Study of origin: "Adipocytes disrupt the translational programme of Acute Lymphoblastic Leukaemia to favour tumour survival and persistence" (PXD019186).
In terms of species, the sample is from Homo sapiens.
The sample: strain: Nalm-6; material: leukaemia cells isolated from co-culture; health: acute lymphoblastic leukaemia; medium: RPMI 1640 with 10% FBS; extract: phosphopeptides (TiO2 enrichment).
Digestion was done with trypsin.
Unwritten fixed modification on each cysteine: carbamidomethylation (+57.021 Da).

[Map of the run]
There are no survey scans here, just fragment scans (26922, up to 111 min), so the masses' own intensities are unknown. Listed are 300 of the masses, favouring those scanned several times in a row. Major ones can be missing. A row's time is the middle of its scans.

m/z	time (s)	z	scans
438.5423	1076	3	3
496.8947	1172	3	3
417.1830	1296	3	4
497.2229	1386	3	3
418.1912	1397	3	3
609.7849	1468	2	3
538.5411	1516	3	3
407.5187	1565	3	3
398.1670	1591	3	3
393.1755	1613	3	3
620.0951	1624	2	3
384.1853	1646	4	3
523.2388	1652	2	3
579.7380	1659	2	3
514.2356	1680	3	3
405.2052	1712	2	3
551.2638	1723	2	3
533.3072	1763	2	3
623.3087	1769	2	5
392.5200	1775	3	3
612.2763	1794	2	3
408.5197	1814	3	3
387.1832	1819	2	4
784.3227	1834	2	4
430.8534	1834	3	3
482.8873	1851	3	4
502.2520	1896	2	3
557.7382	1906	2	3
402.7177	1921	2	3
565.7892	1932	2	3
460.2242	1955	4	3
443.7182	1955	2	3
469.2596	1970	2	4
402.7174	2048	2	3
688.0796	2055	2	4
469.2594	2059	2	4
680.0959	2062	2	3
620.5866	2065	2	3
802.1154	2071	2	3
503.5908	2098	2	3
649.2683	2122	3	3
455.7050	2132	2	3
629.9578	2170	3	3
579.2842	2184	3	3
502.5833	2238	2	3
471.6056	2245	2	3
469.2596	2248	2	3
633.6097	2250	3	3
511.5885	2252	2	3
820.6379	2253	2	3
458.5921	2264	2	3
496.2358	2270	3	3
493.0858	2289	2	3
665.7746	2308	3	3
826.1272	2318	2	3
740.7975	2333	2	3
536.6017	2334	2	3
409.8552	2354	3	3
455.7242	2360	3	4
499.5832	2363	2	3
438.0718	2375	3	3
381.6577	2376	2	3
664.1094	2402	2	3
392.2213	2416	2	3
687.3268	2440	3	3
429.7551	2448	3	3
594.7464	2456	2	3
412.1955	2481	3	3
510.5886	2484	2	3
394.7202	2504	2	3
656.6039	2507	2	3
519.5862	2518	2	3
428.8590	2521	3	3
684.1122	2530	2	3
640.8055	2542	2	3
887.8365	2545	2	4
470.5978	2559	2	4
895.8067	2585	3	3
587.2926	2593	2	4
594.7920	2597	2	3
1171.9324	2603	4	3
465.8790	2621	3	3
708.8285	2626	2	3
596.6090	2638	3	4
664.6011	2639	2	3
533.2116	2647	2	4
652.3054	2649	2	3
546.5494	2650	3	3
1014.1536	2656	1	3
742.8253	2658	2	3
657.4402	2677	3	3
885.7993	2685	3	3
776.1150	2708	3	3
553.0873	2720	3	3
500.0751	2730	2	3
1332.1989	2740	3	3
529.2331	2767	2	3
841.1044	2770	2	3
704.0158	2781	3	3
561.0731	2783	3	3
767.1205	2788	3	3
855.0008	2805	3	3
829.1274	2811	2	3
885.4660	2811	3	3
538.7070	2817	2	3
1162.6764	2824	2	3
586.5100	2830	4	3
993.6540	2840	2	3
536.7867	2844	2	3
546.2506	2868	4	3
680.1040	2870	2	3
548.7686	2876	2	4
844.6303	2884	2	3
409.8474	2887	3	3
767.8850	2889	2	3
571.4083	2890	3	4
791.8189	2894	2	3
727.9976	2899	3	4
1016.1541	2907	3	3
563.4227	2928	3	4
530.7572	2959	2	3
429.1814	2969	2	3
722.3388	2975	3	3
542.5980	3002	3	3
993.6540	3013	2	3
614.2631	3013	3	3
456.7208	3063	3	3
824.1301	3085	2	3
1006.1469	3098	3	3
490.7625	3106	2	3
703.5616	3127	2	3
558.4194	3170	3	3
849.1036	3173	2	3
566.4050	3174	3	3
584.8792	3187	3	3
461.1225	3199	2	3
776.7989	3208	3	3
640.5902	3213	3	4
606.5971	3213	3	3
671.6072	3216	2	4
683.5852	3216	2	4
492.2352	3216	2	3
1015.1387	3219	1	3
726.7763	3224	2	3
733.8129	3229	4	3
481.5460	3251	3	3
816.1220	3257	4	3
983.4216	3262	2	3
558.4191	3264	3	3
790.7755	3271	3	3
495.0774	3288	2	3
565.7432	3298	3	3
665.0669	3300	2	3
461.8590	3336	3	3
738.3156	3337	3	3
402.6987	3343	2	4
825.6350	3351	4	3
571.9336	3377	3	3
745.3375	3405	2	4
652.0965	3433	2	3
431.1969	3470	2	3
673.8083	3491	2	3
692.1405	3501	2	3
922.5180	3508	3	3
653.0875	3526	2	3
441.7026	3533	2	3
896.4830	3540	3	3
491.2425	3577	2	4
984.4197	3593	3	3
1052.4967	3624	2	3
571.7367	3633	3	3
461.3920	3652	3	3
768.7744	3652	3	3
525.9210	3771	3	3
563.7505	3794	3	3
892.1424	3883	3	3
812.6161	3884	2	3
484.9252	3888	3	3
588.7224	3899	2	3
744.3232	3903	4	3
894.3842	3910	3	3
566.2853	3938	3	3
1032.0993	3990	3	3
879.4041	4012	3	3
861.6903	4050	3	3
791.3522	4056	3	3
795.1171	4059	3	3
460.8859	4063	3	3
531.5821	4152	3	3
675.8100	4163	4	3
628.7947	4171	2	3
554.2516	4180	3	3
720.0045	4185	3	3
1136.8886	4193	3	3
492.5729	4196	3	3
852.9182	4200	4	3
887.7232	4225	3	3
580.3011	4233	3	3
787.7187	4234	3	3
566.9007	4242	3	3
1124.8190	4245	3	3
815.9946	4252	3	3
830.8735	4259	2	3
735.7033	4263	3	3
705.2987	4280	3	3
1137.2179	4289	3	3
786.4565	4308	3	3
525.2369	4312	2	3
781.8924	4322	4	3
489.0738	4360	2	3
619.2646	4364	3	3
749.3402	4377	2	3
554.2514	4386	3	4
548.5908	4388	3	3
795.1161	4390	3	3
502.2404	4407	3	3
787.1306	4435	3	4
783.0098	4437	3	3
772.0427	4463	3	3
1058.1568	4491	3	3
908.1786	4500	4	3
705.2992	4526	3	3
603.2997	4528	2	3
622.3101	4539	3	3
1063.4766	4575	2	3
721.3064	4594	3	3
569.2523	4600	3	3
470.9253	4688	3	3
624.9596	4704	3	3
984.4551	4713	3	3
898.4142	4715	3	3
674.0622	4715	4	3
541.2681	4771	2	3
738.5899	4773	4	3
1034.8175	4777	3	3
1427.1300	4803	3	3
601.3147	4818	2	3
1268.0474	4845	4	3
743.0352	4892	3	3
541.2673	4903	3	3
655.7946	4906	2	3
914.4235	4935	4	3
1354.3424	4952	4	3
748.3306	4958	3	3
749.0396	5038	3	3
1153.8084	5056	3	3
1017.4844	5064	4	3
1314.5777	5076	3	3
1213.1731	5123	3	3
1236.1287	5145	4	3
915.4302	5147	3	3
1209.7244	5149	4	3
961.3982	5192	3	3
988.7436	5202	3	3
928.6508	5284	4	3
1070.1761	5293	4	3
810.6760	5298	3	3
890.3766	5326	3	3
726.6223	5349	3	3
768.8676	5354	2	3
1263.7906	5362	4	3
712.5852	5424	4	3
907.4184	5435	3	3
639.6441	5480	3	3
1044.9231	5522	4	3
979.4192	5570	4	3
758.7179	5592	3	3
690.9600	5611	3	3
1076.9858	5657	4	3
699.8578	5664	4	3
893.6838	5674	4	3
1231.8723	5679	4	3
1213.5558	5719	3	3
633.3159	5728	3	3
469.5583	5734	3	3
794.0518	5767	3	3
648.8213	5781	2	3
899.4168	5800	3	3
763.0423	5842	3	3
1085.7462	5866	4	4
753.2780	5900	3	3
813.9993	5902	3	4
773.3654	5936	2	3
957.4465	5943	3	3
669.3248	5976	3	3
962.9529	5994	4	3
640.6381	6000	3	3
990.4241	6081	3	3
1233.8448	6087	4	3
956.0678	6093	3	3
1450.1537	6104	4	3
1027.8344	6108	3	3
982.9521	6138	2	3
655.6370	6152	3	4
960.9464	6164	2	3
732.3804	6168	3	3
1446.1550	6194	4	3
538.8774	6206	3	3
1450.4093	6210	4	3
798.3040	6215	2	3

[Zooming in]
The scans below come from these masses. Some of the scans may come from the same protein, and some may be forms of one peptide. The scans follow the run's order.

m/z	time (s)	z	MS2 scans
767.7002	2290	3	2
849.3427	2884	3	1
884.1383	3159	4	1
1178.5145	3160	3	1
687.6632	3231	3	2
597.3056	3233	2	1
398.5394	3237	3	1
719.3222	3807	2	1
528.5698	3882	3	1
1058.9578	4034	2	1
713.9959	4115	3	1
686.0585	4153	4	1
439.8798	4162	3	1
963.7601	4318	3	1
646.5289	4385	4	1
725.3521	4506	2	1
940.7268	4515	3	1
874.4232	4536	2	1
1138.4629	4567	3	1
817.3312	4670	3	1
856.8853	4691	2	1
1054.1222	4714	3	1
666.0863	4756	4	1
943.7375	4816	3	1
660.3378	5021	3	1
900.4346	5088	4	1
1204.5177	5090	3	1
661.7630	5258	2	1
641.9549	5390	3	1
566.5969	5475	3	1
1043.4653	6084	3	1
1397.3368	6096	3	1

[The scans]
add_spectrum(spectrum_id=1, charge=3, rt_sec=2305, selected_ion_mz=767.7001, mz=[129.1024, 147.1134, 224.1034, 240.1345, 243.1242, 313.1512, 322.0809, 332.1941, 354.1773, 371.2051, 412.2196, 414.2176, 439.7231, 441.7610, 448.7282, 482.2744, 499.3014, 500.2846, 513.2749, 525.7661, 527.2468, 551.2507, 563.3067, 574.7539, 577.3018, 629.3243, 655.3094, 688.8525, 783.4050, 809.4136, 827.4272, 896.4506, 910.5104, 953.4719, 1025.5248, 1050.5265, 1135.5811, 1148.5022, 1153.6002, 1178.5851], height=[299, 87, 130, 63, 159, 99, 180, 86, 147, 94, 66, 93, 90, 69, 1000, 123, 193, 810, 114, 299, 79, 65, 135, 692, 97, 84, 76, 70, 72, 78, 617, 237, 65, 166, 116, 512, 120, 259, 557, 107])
Hits:
- KNQKPSQVNGAPGS[+79.9663]PTEPAGQK at M+1 (prob. 90%)
Peaks accounted for: 147.1134 y1 | 332.1941 y3 | 500.2846 y5 | 629.3243 y6 | 827.4272 y8 | 414.2176 y8(2+) | 1148.5022 y11 | 574.7539 y11(2+) | 371.2051 b3 | 499.3014 b4 | 910.5104 b8 | 129.1024 y1-H2O | 809.4136 y8-H2O | 896.4506 y9-H3PO4 | 448.7282 y9-H3PO4(2+) | 953.4719 y10-H3PO4 | 1050.5265 y11-H3PO4 | 525.7661 y11-H3PO4(2+) | 1178.5851 y13-H3PO4 | 354.1773 b3-NH3 | 482.2744 b4-NH3 | 1135.5811 b11-NH3 | 313.1512 PSQ internal | 322.0809 PGS[+79.9663] internal | 412.2196 PSQV internal

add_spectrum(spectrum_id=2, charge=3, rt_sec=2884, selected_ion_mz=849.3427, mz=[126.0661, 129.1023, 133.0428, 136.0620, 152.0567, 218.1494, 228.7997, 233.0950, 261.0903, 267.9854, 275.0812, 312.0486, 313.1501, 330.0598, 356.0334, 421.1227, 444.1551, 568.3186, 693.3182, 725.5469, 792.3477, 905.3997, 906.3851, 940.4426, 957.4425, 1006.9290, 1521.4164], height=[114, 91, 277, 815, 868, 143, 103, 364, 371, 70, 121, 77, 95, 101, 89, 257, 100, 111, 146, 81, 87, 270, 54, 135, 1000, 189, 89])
Hits:
- MECNPSQVNGSRNS[+79.9663]PDECSVAK (prob. 65%)
- MECNPSQVNGS[+79.9663]RNSPDECSVAK (prob. 15%)
- MECNPS[+79.9663]QVNGSRNSPDECSVAK (prob. 10%)
Peaks accounted for, assuming the first: 218.1494 y2 | 693.3182 y6 | 905.3997 y8 | 261.0903 b2 | 421.1227 b3 | 129.1023 y1-H2O | 957.4425 y18-H3PO4(2+) | 233.0950 a2 | 275.0812 CN internal | 313.1501 PSQ internal | 133.0428 immonium C(cam)

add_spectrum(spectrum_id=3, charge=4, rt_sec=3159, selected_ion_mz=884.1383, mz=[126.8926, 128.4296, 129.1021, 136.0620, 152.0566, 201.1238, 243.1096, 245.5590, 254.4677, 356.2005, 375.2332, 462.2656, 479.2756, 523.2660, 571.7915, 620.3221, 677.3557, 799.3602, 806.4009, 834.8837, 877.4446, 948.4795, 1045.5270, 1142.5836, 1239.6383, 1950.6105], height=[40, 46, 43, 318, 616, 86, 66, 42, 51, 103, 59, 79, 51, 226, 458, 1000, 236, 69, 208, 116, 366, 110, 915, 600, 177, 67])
Hits:
- EVAENQQNQSS[+79.9663]DPEEEKGSQPPPAAESQSSLR (prob. 35%)
- EVAENQQNQS[+79.9663]SDPEEEKGSQPPPAAESQSSLR (prob. 30%)
- EVAENQQNQSSDPEEEKGS[+79.9663]QPPPAAESQSSLR (prob. 20%)
Peaks accounted for, assuming the first: 375.2332 y3 | 462.2656 y4 | 677.3557 y6 | 806.4009 y7 | 877.4446 y8 | 948.4795 y9 | 1045.5270 y10 | 523.2660 y10(2+) | 1142.5836 y11 | 571.7915 y11(2+) | 1239.6383 y12 | 620.3221 y12(2+) | 799.3602 b7 | 201.1238 a2 | 243.1096 NQ internal

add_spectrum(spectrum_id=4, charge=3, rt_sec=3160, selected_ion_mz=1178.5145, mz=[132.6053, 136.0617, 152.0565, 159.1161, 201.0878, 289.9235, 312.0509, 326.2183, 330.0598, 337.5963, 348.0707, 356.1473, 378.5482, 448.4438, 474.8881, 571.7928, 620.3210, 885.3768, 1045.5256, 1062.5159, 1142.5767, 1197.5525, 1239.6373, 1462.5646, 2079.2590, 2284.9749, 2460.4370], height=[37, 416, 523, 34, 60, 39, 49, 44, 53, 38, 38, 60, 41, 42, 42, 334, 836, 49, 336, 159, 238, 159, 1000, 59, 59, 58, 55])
Hits:
- EVAENQQNQSS[+79.9663]DPEEEKGSQPPPAAESQSSLR (prob. 30%)
- EVAENQQNQS[+79.9663]SDPEEEKGSQPPPAAESQSSLR (prob. 30%)
Peaks accounted for, assuming the first: 1045.5256 y10 | 1142.5767 y11 | 571.7928 y11(2+) | 1239.6373 y12 | 620.3210 y12(2+) | 1062.5159 y20(2+) | 201.0878 AE internal | 356.1473 PEE internal

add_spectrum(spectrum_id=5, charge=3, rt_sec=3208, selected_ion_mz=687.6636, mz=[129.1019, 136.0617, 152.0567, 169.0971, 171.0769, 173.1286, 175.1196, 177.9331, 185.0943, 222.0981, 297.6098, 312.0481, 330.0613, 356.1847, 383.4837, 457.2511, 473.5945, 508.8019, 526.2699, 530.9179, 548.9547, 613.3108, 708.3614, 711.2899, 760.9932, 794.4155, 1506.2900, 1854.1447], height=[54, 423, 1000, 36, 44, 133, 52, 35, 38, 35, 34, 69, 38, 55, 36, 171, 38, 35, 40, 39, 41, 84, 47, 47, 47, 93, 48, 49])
Hits:
- RPPGPTTSPASTSLSS[+79.9663]PGQR (prob. 85%)
Peaks accounted for: 175.1196 y1 | 457.2511 y4 | 711.2899 y6 | 794.4155 b8 | 526.2699 y5-H3PO4 | 613.3108 y6-H3PO4

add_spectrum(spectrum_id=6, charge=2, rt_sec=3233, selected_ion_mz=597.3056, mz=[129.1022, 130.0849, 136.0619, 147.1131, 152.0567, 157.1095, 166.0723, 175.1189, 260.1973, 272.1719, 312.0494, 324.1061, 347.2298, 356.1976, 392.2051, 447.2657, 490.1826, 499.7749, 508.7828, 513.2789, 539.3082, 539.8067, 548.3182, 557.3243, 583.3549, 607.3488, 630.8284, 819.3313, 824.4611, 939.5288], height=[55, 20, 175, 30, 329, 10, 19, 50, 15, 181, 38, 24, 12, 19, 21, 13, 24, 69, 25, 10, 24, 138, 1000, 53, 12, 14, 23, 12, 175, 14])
Hits:
- RALLETAS[+79.9663]PR (prob. 80%)
- RALLET[+79.9663]ASPR (prob. 10%)
Peaks accounted for, assuming the first: 175.1189 y1 | 272.1719 y2 | 583.3549 b5 | 157.1095 y1-H2O | 513.2789 y5-H3PO4 | 939.5288 y9-H3PO4 | 824.4611 b8-H3PO4 | 548.3182 p-H3PO4(2+)

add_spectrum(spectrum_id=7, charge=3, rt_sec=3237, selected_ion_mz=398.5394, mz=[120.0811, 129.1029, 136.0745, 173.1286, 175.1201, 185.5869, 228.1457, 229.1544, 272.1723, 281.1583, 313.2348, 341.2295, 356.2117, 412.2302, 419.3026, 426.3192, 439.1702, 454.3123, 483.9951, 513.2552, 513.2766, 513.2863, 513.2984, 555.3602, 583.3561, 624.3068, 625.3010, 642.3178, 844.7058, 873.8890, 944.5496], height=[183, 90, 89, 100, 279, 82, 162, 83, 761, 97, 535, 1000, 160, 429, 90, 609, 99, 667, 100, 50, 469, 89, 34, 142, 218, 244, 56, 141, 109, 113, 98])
Hits:
- RALLETAS[+79.9663]PR (prob. 99%)
Peaks accounted for: 175.1201 y1 | 272.1723 y2 | 439.1702 y3 | 228.1457 b2 | 341.2295 b3 | 454.3123 b4 | 583.3561 b5 | 412.2302 y4-H3PO4 | 513.2766 y5-H3PO4 | 642.3178 y6-H3PO4 | 313.2348 a3 | 426.3192 a4 | 555.3602 a5

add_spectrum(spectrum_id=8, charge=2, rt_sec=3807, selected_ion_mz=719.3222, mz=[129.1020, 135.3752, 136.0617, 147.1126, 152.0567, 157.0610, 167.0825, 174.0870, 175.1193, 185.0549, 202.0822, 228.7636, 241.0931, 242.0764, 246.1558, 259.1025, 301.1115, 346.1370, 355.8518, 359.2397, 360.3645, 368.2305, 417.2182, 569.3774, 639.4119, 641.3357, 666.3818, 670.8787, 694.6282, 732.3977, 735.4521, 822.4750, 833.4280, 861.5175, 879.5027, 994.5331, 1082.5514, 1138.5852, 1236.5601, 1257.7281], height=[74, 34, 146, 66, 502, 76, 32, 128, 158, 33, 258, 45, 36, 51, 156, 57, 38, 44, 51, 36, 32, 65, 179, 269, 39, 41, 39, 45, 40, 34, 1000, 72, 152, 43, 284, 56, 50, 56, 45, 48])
Hits:
- NSGSDGSPS[+79.9663]PLLAR (prob. 99%)
Peaks accounted for: 175.1193 y1 | 246.1558 y2 | 359.2397 y3 | 569.3774 y5 | 833.4280 y7 | 417.2182 y7(2+) | 1236.5601 y12 | 202.0822 b2 | 259.1025 b3 | 346.1370 b4 | 735.4521 y7-H3PO4 | 368.2305 y7-H3PO4(2+) | 879.5027 y9-H3PO4 | 994.5331 y10-H3PO4 | 1138.5852 y12-H3PO4 | 185.0549 b2-NH3 | 241.0931 b3-H2O | 242.0764 b3-NH3 | 174.0870 a2

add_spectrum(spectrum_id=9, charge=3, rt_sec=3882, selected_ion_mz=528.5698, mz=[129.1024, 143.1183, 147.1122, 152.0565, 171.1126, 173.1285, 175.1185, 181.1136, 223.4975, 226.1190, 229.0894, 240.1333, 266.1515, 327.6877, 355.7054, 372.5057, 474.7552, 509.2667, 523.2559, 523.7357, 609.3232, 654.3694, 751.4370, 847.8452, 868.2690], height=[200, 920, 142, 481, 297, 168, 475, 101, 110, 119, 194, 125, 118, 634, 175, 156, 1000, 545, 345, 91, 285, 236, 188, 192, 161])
Hits:
- GLSLS[+79.9663]PQS[+79.9663]PPERR (prob. 55%)
- GLS[+79.9663]LSPQS[+79.9663]PPERR (prob. 35%)
Peaks accounted for, assuming the first: 175.1185 y1 | 654.3694 y5 | 327.6877 y5(2+) | 171.1126 b2 | 474.7552 y8-H3PO4(2+) | 240.1333 b3-H2O | 143.1183 a2 | 226.1190 PQ internal

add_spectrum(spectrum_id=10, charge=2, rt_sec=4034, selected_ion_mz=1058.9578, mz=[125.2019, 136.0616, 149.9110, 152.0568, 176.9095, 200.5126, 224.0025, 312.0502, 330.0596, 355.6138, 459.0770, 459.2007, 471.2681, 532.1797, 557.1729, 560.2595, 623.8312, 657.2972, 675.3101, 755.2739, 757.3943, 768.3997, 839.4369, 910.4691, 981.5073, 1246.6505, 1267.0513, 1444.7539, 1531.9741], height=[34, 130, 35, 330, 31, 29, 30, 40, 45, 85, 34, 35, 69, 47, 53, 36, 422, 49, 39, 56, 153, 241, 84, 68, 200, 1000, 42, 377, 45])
Hits:
- GPS[+79.9663]PSS[+79.9663]PTPPAAAAPAEQAPR (prob. 80%)
- GPSPS[+79.9663]S[+79.9663]PTPPAAAAPAEQAPR (prob. 5%)
Peaks accounted for, assuming the first: 471.2681 y4 | 768.3997 y7 | 839.4369 y8 | 910.4691 y9 | 981.5073 y10 | 1246.6505 y13 | 623.8312 y13(2+) | 1444.7539 y15 | 757.3943 y16-H3PO4(2+)

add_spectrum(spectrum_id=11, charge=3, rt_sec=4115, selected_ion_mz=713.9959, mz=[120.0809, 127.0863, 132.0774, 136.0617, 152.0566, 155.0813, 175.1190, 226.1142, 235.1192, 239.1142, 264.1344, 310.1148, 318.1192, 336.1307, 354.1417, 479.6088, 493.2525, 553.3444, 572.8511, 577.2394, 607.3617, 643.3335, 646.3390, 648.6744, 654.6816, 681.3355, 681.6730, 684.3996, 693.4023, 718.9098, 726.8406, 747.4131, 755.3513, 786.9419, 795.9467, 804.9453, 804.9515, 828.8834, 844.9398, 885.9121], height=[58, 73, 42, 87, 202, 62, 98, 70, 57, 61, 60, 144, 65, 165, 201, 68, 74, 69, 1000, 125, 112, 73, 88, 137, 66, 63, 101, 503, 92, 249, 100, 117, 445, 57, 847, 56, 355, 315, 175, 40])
Hits:
- DTHPGS[+79.9663]PGS[+79.9663]PGPALRPLPAR (prob. 85%)
Peaks accounted for: 175.1190 y1 | 553.3444 y5 | 572.8511 y11(2+) | 354.1417 b3 | 607.3617 y12-H3PO4(2+) | 684.3996 y14-H3PO4(2+) | 844.9398 y17-H3PO4(2+) | 336.1307 b3-H2O | 577.2394 b6-H3PO4 | 681.3355 p-H3PO4(3+) | 681.6730 p-H3PO4(3+) isotope

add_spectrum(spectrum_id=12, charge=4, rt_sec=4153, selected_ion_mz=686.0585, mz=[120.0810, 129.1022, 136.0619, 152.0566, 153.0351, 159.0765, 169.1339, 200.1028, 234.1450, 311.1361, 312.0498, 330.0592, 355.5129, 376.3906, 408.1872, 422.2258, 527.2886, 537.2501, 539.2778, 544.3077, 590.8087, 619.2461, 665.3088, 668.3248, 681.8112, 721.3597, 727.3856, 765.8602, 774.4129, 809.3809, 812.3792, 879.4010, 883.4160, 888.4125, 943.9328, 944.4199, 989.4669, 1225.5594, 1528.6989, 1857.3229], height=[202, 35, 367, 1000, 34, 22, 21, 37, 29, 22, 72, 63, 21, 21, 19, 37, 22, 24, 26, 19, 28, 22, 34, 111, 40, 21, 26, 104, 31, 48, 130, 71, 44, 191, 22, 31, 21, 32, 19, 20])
Hits:
- SAS[+79.9663]PTIEAQGTSPAHDNIAFQDSTSK at M+1 (prob. 90%)
- SASPT[+79.9663]IEAQGTSPAHDNIAFQDSTSK at M+1 (prob. 5%)
Peaks accounted for, assuming the first: 234.1450 y2 | 422.2258 y4 | 537.2501 y5 | 665.3088 y6 | 812.3792 y7 | 883.4160 y8 | 1225.5594 y11 | 681.8112 y12(2+) | 765.8602 y14(2+) | 809.3809 y15(2+) | 888.4125 y17(2+) | 159.0765 b2 | 129.1022 y1-H2O | 879.4010 y17-H2O(2+) | 943.9328 y18-NH3(2+) | 539.2778 b6-H3PO4 | 619.2461 b6-H2O | 668.3248 b7-H3PO4 | 989.4669 b20-H3PO4(2+) | 120.0810 immonium F

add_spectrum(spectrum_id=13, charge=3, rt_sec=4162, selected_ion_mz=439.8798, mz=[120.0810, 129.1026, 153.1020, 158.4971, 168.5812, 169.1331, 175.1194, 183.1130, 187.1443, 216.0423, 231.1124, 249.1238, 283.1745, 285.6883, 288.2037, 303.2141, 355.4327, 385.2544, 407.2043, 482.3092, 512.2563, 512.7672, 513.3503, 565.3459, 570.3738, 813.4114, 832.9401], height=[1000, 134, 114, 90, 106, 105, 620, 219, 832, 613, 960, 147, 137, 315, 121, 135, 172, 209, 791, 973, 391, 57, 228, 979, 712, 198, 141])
Hits:
- EFEVY[+79.9663]GPIKR (prob. 99%)
Peaks accounted for: 175.1194 y1 | 303.2141 y2 | 513.3503 y4 | 570.3738 y5 | 285.6883 y5(2+) | 813.4114 y6 | 407.2043 y6(2+) | 512.2563 y8-H2O(2+) | 249.1238 a2 | 120.0810 immonium F | 216.0423 immonium Y(ph)

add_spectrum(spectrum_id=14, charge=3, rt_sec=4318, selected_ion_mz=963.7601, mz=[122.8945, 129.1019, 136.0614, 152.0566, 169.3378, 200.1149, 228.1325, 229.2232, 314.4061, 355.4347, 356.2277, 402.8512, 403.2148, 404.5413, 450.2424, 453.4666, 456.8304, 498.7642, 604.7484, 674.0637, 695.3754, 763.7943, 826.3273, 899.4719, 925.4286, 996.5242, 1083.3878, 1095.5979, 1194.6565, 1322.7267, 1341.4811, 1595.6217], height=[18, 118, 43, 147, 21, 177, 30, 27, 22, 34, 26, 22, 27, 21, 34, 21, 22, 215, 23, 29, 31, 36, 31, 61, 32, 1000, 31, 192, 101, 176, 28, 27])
Hits:
- T[+79.9663]RTRSCTPPQYGGRPCEGPETHHK (prob. 35%)
Peaks accounted for: 925.4286 y16(2+) | 129.1019 y1-H2O

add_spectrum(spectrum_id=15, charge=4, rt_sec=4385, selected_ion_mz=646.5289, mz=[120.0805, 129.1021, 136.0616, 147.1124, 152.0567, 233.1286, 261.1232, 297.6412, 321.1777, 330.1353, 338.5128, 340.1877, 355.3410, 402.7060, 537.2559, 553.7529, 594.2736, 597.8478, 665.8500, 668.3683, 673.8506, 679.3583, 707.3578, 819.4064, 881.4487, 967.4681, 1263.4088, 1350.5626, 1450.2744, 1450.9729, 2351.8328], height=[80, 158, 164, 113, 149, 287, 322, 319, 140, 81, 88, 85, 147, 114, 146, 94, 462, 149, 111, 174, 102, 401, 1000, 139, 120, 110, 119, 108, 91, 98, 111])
Hits:
- RHQDGLPYIDDS[+79.9663]PSSS[+79.9663]PHLSSK (prob. 55%)
- RHQDGLPYIDDS[+79.9663]PSS[+79.9663]SPHLSSK (prob. 10%)
- RHQDGLPYIDDS[+79.9663]PS[+79.9663]SSPHLSSK (prob. 10%)
Peaks accounted for, assuming the first: 147.1124 y1 | 321.1777 y3 | 668.3683 y6 | 553.7529 y10(2+) | 537.2559 b4 | 594.2736 b5 | 297.6412 b5(2+) | 707.3578 b6 | 402.7060 b7(2+) | 967.4681 b8 | 129.1021 y1-H2O | 679.3583 a6 | 233.1286 PY-CO internal | 261.1232 PY internal

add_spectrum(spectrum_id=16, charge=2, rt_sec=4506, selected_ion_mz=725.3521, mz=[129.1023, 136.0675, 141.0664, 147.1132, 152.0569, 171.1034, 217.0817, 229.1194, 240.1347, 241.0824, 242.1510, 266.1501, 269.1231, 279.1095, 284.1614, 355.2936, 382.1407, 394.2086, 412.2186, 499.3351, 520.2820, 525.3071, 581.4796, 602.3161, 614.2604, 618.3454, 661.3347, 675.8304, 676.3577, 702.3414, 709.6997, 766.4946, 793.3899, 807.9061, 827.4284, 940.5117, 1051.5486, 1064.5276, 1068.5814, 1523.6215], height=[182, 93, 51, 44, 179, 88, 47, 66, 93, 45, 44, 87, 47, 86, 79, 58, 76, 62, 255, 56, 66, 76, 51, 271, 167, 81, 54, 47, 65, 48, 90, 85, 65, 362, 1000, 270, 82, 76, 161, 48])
Hits:
- S[+79.9663]TLQLPQPEGATK (prob. 70%)
- ST[+79.9663]LQLPQPEGATK (prob. 15%)
Peaks accounted for, assuming the first: 147.1132 y1 | 602.3161 y6 | 827.4284 y8 | 940.5117 y9 | 1068.5814 y10 | 382.1407 b3 | 129.1023 y1-H2O | 1051.5486 y10-NH3 | 284.1614 b3-H3PO4 | 412.2186 b4-H3PO4 | 525.3071 b5-H3PO4 | 242.1510 LQ internal

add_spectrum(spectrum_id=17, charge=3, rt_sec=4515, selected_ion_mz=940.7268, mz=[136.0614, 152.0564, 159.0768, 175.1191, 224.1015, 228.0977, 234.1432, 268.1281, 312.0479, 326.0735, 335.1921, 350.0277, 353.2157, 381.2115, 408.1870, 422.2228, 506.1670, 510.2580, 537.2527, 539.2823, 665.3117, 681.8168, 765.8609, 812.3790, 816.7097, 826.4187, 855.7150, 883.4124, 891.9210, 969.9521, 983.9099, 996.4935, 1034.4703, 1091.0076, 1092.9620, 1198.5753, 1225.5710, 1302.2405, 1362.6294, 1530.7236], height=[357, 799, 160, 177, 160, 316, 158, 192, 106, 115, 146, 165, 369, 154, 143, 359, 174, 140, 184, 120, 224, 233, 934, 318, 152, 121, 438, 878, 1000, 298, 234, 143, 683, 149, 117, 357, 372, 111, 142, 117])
Hits:
- SAS[+79.9663]PTIEAQGTS[+79.9663]PAHDNIAFQDSTSK (prob. 80%)
- SAS[+79.9663]PTIEAQGT[+79.9663]SPAHDNIAFQDSTSK (prob. 15%)
Peaks accounted for, assuming the first: 234.1432 y2 | 335.1921 y3 | 422.2228 y4 | 537.2527 y5 | 665.3117 y6 | 812.3790 y7 | 883.4124 y8 | 996.4935 y9 | 1225.5710 y11 | 1362.6294 y12 | 681.8168 y12(2+) | 1530.7236 y14 | 765.8609 y14(2+) | 159.0768 b2 | 326.0735 b3 | 983.9099 y18-NH3(2+) | 228.0977 b3-H3PO4 | 506.1670 b5-H2O | 539.2823 b6-H3PO4

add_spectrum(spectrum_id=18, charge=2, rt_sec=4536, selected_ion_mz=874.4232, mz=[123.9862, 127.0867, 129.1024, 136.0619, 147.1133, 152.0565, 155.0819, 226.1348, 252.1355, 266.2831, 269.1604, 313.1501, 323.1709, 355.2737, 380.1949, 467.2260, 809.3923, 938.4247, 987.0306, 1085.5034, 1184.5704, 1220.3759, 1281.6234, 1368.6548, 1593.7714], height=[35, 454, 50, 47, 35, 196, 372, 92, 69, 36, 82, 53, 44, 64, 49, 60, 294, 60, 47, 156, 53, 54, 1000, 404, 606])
Hits:
- GPPQSPVFEGVYNNSR (prob. 99%)
Peaks accounted for: 809.3923 y7 | 1085.5034 y9 | 1184.5704 y10 | 1281.6234 y11 | 1368.6548 y12 | 1593.7714 y14 | 155.0819 b2 | 252.1355 b3 | 380.1949 b4 | 467.2260 b5 | 127.0867 a2 | 313.1501 PQS internal | 323.1709 PPQ internal

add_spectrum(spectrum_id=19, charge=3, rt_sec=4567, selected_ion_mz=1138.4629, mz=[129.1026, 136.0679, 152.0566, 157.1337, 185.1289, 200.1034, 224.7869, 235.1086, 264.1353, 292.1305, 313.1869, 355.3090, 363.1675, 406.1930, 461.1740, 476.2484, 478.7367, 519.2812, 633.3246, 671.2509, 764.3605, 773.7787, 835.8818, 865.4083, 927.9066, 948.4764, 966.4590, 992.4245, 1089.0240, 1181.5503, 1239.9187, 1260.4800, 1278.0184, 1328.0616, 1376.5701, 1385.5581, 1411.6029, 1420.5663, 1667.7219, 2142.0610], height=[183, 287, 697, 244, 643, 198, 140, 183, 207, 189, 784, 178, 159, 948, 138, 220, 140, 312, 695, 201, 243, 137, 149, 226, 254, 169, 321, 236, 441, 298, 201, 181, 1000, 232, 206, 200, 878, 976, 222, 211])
Hits:
- LAQYADVT[+79.9663]DEEDEADEKDDSGATTMNIGSDK (prob. 90%)
Peaks accounted for: 406.1930 y4 | 519.2812 y5 | 633.3246 y6 | 764.3605 y7 | 865.4083 y8 | 966.4590 y9 | 1181.5503 y12 | 1411.6029 y14 | 927.9066 y18(2+) | 992.4245 y19(2+) | 185.1289 b2 | 313.1869 b3 | 476.2484 b4 | 129.1026 y1-H2O | 1278.0184 y24-H3PO4(2+) | 1420.5663 y27-H3PO4(2+) | 157.1337 a2 | 200.1034 AQ internal | 235.1086 YA internal | 264.1353 QY-CO internal | 292.1305 QY internal | 363.1675 AQY internal

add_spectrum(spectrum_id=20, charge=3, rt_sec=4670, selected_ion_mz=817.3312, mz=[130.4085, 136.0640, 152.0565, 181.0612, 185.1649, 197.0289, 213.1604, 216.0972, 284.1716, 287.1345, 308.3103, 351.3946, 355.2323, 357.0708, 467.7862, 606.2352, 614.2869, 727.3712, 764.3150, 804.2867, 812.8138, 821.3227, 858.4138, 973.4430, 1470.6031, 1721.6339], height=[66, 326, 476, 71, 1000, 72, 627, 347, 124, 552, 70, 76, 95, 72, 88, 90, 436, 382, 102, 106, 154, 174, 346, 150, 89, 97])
Hits:
- VLSQALNGDS[+79.9663]DS[+79.9663]EDMLNSEHK at M+1 (prob. 35%)
- VLS[+79.9663]QALNGDS[+79.9663]DSEDMLNSEHK at M+1 (prob. 30%)
- VLS[+79.9663]QALNGDSDS[+79.9663]EDMLNSEHK at M+1 (prob. 20%)
Peaks accounted for, assuming the first: 284.1716 y2 | 614.2869 y5 | 727.3712 y6 | 858.4138 y7 | 973.4430 y8 | 213.1604 b2 | 185.1649 a2 | 216.0972 SQ internal | 287.1345 SQA internal

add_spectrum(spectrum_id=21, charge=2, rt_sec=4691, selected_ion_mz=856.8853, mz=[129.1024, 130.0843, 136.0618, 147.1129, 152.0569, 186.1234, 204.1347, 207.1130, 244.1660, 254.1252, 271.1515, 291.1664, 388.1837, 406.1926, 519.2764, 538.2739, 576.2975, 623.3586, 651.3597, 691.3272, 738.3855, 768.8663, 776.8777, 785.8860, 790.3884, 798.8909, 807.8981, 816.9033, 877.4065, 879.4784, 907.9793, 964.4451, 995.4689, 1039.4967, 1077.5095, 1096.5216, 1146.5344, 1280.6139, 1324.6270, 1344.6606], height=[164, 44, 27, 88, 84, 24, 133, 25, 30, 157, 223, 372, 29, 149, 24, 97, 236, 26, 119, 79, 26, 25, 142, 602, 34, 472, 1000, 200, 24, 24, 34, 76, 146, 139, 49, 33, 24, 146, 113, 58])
Hits:
- NRPTS[+79.9663]ISWDGLDSGK (prob. 80%)
- NRPT[+79.9663]SISWDGLDSGK (prob. 20%)
Peaks accounted for, assuming the first: 147.1129 y1 | 204.1347 y2 | 291.1664 y3 | 406.1926 y4 | 519.2764 y5 | 576.2975 y6 | 691.3272 y7 | 877.4065 y8 | 964.4451 y9 | 1077.5095 y10 | 271.1515 b2 | 129.1024 y1-H2O | 130.0843 y1-NH3 | 186.1234 y2-H2O | 388.1837 y4-H2O | 1146.5344 y11-H3PO4 | 254.1252 b2-NH3 | 538.2739 b5-H3PO4 | 651.3597 b6-H3PO4 | 738.3855 b7-H3PO4 | 1039.4967 b9-H3PO4 | 1096.5216 b10-H3PO4 | 1324.6270 b12-H3PO4 | 807.8981 p-H3PO4(2+)

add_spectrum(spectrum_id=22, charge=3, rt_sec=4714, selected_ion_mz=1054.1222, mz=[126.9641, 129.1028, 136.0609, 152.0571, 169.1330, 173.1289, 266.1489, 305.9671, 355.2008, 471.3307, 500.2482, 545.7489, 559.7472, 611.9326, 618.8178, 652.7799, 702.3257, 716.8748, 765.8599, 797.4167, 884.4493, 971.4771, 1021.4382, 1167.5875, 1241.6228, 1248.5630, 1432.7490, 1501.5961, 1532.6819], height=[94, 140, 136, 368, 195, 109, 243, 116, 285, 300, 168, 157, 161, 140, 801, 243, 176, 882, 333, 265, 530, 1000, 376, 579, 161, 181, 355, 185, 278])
Hits:
- SLGYHGSSYS[+79.9663]PEGVEPVS[+79.9663]PVSSPSLTHDK (prob. 55%)
- S[+79.9663]LGYHGSSYSPEGVEPVS[+79.9663]PVSSPSLTHDK (prob. 15%)
- SLGYHGSS[+79.9663]YSPEGVEPVS[+79.9663]PVSSPSLTHDK (prob. 15%)
- SLGYHGS[+79.9663]SYSPEGVEPVS[+79.9663]PVSSPSLTHDK (prob. 5%)
Peaks accounted for, assuming the first: 500.2482 y4 | 797.4167 y7 | 884.4493 y8 | 971.4771 y9 | 1167.5875 y11 | 765.8599 y14(2+) | 702.3257 b7 | 1501.5961 b14 | 129.1028 y1-H2O | 618.8178 y12-H3PO4(2+) | 1432.7490 y14-H3PO4 | 716.8748 y14-H3PO4(2+) | 1021.4382 b10-H3PO4 | 559.7472 b11-H3PO4(2+) | 652.7799 b13-H3PO4(2+) | 1532.6819 b15-H3PO4 | 173.1289 a2

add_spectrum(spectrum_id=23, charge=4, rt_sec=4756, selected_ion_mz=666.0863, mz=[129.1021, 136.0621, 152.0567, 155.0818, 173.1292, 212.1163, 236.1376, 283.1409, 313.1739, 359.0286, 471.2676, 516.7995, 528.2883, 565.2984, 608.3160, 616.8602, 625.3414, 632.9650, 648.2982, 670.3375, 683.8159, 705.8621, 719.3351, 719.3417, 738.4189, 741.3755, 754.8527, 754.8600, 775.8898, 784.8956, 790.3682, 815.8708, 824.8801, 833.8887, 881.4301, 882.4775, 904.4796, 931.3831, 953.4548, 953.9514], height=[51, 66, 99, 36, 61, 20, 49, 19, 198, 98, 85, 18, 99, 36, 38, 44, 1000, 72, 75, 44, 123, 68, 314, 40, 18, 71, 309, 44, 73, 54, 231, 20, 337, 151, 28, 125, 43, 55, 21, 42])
Hits:
- GSQHS[+79.9663]PTRPPVAAAAASLGSLPGPGAAR (prob. 70%)
- GS[+79.9663]QHSPTRPPVAAAAASLGSLPGPGAAR (prob. 15%)
- GSQHSPT[+79.9663]RPPVAAAAASLGSLPGPGAAR (prob. 5%)
Peaks accounted for, assuming the first: 471.2676 y5 | 236.1376 y5(2+) | 528.2883 y6 | 625.3414 y7 | 313.1739 y7(2+) | 738.4189 y8 | 882.4775 y10 | 931.3831 b8 | 648.2982 b12(2+) | 683.8159 b13(2+) | 719.3351 b14(2+) | 754.8527 b15(2+) | 790.3682 b16(2+) | 833.8887 b17(2+) | 608.3160 y7-NH3 | 705.8621 b15-H3PO4(2+) | 784.8956 b17-H3PO4(2+) | 824.8801 b17-H2O(2+) | 881.4301 b18-H2O(2+) | 953.4548 b20-H2O(2+) | 953.9514 b20-NH3(2+) | 155.0818 PG internal | 283.1409 GPGA internal

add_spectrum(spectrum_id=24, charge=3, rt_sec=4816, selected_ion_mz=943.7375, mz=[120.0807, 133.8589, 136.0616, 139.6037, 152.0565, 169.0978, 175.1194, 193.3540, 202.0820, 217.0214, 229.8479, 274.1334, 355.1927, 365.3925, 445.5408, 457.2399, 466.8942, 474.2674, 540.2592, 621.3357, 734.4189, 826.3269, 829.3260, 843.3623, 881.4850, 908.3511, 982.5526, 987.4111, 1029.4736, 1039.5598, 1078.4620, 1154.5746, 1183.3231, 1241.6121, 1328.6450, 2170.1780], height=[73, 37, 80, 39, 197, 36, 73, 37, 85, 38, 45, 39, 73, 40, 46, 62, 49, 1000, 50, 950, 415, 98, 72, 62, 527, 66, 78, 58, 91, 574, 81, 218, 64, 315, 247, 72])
Hits:
- QGS[+79.9663]RESTDGSTNSNSSDGTFIFPTTR (prob. 35%)
- QGSRES[+79.9663]TDGSTNSNSSDGTFIFPTTR (prob. 25%)
- QGSRESTDGS[+79.9663]TNSNSSDGTFIFPTTR (prob. 15%)
- QGSREST[+79.9663]DGSTNSNSSDGTFIFPTTR (prob. 10%)
Peaks accounted for, assuming the first: 175.1194 y1 | 474.2674 y4 | 621.3357 y5 | 734.4189 y6 | 881.4850 y7 | 982.5526 y8 | 1039.5598 y9 | 1154.5746 y10 | 1241.6121 y11 | 1328.6450 y12 | 457.2399 y4-NH3 | 540.2592 b5-H3PO4 | 843.3623 b8-H3PO4 | 987.4111 b10-H3PO4 | 202.0820 NS internal | 120.0807 immonium F

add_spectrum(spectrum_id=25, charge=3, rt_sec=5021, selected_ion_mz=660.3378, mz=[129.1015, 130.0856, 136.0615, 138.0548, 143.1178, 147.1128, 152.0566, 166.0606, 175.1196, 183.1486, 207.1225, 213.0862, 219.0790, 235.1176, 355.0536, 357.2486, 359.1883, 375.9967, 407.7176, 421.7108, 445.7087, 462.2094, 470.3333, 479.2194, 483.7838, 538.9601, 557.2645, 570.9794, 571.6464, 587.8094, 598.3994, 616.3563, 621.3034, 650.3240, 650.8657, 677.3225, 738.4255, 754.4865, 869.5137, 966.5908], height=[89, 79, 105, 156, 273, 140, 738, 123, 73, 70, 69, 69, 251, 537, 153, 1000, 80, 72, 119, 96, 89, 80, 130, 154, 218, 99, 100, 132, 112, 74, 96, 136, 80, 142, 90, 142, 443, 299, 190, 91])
Hits:
- GIPHSASPVS[+79.9663]PDGVQIPLK (prob. 90%)
Peaks accounted for: 147.1128 y1 | 357.2486 y3 | 470.3333 y4 | 598.3994 y5 | 754.4865 y7 | 869.5137 y8 | 483.7838 y9(2+) | 650.3240 b7 | 129.1015 y1-H2O | 130.0856 y1-NH3 | 616.3563 y12-H3PO4(2+) | 143.1178 a2

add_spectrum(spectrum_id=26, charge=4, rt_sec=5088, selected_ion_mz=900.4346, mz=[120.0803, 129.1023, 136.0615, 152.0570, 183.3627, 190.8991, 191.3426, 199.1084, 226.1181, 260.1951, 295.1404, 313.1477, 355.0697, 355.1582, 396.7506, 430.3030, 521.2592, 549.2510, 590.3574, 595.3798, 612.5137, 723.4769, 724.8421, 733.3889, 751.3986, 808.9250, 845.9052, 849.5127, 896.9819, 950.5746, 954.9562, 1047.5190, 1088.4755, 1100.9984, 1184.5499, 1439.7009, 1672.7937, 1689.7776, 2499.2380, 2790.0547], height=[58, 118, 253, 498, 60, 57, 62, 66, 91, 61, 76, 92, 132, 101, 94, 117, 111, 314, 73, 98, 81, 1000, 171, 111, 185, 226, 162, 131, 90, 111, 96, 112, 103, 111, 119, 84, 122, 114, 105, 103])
Hits:
- EDKPPLAPSGGTEGPEQPPPPCPSQTGS[+79.9663]PPVGLIK (prob. 90%)
Peaks accounted for: 260.1951 y2 | 430.3030 y4 | 723.4769 y7 | 954.9562 y18(2+) | 751.3986 b7 | 845.9052 b17(2+) | 129.1023 y1-H2O | 396.7506 y8-H3PO4(2+) | 849.5127 y9-H3PO4 | 950.5746 y10-H3PO4 | 808.9250 y16-H3PO4(2+) | 355.1582 b3-H2O | 733.3889 b7-H2O | 1672.7937 b17-H2O | 226.1181 QP internal | 549.2510 PPPPC internal

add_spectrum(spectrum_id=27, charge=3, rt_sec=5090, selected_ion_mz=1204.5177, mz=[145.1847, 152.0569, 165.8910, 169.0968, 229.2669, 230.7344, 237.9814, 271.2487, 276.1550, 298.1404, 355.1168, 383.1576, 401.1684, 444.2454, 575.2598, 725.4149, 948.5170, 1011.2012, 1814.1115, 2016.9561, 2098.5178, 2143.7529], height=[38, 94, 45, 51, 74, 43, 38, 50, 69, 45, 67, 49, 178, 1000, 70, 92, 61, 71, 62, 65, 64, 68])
Hits:
- DFCVHGGAGGGAGSSGGSSSQTPSTDPFPGS[+79.9663]PAIPAEK (prob. 55%)
Peaks accounted for: 276.1550 y2 | 444.2454 y4 | 725.4149 y7 | 948.5170 y10-H3PO4 | 169.0968 PA internal | 298.1404 PAE internal | 401.1684 PSTD internal

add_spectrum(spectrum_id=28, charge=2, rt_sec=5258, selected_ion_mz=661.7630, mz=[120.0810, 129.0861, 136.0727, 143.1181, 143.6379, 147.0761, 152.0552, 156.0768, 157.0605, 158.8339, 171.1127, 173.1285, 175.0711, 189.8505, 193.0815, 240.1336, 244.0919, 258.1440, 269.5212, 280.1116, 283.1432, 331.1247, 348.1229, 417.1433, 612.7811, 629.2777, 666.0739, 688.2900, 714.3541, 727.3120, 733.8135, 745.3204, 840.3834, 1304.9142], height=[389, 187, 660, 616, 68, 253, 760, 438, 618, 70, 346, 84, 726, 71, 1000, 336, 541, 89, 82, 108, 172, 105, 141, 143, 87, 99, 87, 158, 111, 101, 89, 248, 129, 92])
Hits:
- GLSAST[+79.9663]MDLSSSS (prob. 40%)
- GLSAS[+79.9663]TMDLSSSS (prob. 35%)
- GLS[+79.9663]ASTMDLSSSS (prob. 10%)
Peaks accounted for, assuming the first: 193.0815 y2 | 280.1116 y3 | 171.1127 b2 | 258.1440 b3 | 175.0711 y2-H2O | 240.1336 b3-H2O | 745.3204 b8-H3PO4 | 143.1181 a2 | 612.7811 p-H3PO4(2+)

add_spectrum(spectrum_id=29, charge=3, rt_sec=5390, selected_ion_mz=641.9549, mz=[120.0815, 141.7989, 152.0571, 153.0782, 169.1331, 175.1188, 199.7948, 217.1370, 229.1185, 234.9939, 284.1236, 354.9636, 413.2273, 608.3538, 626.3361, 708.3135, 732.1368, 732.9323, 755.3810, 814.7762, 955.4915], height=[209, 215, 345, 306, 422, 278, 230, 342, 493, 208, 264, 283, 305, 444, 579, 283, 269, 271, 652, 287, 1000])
Hits:
- LMS[+79.9663]DVEDVSLENVHTR (prob. 90%)
Peaks accounted for: 175.1188 y1 | 413.2273 y3 | 626.3361 y5 | 755.3810 y6 | 955.4915 y8 | 217.1370 a2 | 229.1185 VE internal

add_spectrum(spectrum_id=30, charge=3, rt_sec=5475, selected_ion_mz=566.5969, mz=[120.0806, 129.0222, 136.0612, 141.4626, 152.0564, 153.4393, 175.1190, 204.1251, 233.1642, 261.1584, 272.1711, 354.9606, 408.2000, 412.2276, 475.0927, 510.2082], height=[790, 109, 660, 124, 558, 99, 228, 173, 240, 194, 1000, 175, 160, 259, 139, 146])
Hits:
- IFLGADAEEEIGT[+79.9663]PR (prob. 90%)
Peaks accounted for: 175.1190 y1 | 272.1711 y2 | 510.2082 y4 | 261.1584 b2 | 412.2276 y4-H3PO4 | 233.1642 a2 | 120.0806 immonium F

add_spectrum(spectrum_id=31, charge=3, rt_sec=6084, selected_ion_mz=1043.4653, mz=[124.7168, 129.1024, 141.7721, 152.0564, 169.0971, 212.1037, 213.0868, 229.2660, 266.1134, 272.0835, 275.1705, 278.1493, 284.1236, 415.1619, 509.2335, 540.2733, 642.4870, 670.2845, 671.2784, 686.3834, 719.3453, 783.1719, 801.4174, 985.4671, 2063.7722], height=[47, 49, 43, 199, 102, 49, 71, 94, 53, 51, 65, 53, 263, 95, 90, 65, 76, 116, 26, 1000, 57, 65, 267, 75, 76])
Hits:
- DPAMSSVTLT[+79.9663]PPTS[+79.9663]PEEVQTVDPQSVQK (prob. 20%)
- DPAMSSVTLTPPTS[+79.9663]PEEVQT[+79.9663]VDPQSVQK (prob. 15%)
- DPAMSSVTLT[+79.9663]PPTSPEEVQT[+79.9663]VDPQSVQK (prob. 15%)
- DPAMSS[+79.9663]VTLTPPTS[+79.9663]PEEVQTVDPQSVQK (prob. 10%)
Peaks accounted for, assuming the first: 275.1705 y2 | 686.3834 y6 | 801.4174 y7 | 213.0868 b2 | 284.1236 b3 | 415.1619 b4 | 129.1024 y1-H2O | 266.1134 b3-H2O | 670.2845 b7-H2O | 985.4671 b10-H3PO4 | 169.0971 PA internal | 540.2733 PQSVQ internal

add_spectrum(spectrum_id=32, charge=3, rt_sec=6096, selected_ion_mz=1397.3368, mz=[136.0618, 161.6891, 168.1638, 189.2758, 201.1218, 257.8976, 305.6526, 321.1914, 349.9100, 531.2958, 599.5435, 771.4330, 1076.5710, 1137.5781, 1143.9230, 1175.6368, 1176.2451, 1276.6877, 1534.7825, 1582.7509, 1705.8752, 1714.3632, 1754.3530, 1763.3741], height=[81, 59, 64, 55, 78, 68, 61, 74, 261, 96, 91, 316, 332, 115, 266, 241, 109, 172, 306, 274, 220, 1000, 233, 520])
Hits:
- TVSS[+79.9663]PIPYTPS[+79.9663]PSSSRPISPGLSYASHTVGFTPPTSLTR (prob. 25%)
- TVS[+79.9663]SPIPYTPSPSSSRPIS[+79.9663]PGLSYASHTVGFTPPTSLTR (prob. 10%)
- TVS[+79.9663]SPIPYTPS[+79.9663]PSSSRPISPGLSYASHTVGFTPPTSLTR (prob. 5%)
Peaks accounted for, assuming the first: 771.4330 y7 | 1076.5710 y10 | 1175.6368 y11 | 1276.6877 y12 | 1582.7509 y30(2+) | 1763.3741 y33(2+) | 201.1218 b2 | 1714.3632 y33-H3PO4(2+) | 1754.3530 y33-H2O(2+)

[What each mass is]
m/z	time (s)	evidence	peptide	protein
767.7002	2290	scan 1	KNQKPSQVNGAPGS[+79.9663]PTEPAGQK at M+1	MYBBP1A
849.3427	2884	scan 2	MECNPSQVNGSRNS[+79.9663]PDECSVAK (site uncertain)	ERG
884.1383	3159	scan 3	EVAENQQNQSS[+79.9663]DPEEEKGSQPPPAAESQSSLR (site uncertain)	EPB41L2
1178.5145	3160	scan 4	EVAENQQNQSS[+79.9663]DPEEEKGSQPPPAAESQSSLR (only a guess)	EPB41L2, if the peptide is right
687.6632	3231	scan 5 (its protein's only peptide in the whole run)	RPPGPTTSPASTSLSS[+79.9663]PGQR	PLCB3 (rests on one peptide)
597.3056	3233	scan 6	RALLETAS[+79.9663]PR (site uncertain)	CENPT
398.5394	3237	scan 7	RALLETAS[+79.9663]PR	CENPT
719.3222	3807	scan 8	NSGSDGSPS[+79.9663]PLLAR	NCKAP5L
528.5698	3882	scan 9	GLSLS[+79.9663]PQS[+79.9663]PPERR (site uncertain)	TICRR
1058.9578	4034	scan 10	GPS[+79.9663]PSS[+79.9663]PTPPAAAAPAEQAPR (site uncertain)	GLCCI1
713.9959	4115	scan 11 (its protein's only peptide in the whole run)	DTHPGS[+79.9663]PGS[+79.9663]PGPALRPLPAR	ZNF444 (rests on one peptide)
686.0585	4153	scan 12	SAS[+79.9663]PTIEAQGTSPAHDNIAFQDSTSK at M+1 (site uncertain)	IRAG2
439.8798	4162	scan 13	EFEVY[+79.9663]GPIKR	SNRNP70
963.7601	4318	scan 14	T[+79.9663]RTRSCTPPQYGGRPCEGPETHHK (only a guess)	-
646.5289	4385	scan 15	RHQDGLPYIDDS[+79.9663]PSSS[+79.9663]PHLSSK (uncertain)	BCR, if the peptide is right
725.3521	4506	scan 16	S[+79.9663]TLQLPQPEGATK (site uncertain)	RIMS3
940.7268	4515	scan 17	SAS[+79.9663]PTIEAQGTS[+79.9663]PAHDNIAFQDSTSK (site uncertain)	IRAG2
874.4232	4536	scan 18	GPPQSPVFEGVYNNSR	ATXN2L
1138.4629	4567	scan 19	LAQYADVT[+79.9663]DEEDEADEKDDSGATTMNIGSDK	CCDC43
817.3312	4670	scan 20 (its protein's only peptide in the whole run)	VLSQALNGDS[+79.9663]DS[+79.9663]EDMLNSEHK at M+1 (site uncertain)	BRWD1 (rests on one peptide)
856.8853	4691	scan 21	NRPTS[+79.9663]ISWDGLDSGK (site uncertain)	PEBP1
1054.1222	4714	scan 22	SLGYHGSSYS[+79.9663]PEGVEPVS[+79.9663]PVSSPSLTHDK (site uncertain)	NCOR2
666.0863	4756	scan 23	GSQHS[+79.9663]PTRPPVAAAAASLGSLPGPGAAR (site uncertain)	GLCCI1
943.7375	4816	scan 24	QGS[+79.9663]RESTDGSTNSNSSDGTFIFPTTR (site uncertain)	RIMS3
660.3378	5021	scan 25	GIPHSASPVS[+79.9663]PDGVQIPLK	RHBDF2
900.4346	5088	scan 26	EDKPPLAPSGGTEGPEQPPPPCPSQTGS[+79.9663]PPVGLIK	ATXN2L
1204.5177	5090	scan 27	DFCVHGGAGGGAGSSGGSSSQTPSTDPFPGS[+79.9663]PAIPAEK (uncertain)	INTS5, if the peptide is right
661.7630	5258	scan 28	GLSAST[+79.9663]MDLSSSS (site uncertain)	KLC4
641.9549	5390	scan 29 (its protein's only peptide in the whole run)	LMS[+79.9663]DVEDVSLENVHTR	BRWD1 (rests on one peptide)
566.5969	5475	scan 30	IFLGADAEEEIGT[+79.9663]PR	RBL1
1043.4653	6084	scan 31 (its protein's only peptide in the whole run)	DPAMSSVTLT[+79.9663]PPTS[+79.9663]PEEVQTVDPQSVQK (only a guess)	MED13, if the peptide is right (rests on one peptide)
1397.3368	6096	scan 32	TVSS[+79.9663]PIPYTPS[+79.9663]PSSSRPISPGLSYASHTVGFTPPTSLTR (only a guess)	CCDC6, if the peptide is right

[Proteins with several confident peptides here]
- Scans 10 and 23: 2 peptides of Glucocorticoid-induced transcript 1 protein (GLCCI1, Q86VQ1). These scans cover residues 75-123 of its 547 residues.
- Scans 16 and 24: 2 peptides of Regulating synaptic membrane exocytosis protein 3 (RIMS3, Q9UJD0). These scans cover residues 65-77 and 102-127 of its 308 residues.
- Scans 18 and 26: 2 peptides of Ataxin-2-like protein (ATXN2L, Q8WWM7). These scans cover residues 107-122 and 607-641 of its 1075 residues.
- Scans 20 and 29: 2 peptides of Bromodomain and WD repeat-containing protein 1 (BRWD1, Q9NSI6). These scans cover residues 1941-1956 and 2009-2029 of its 2320 residues.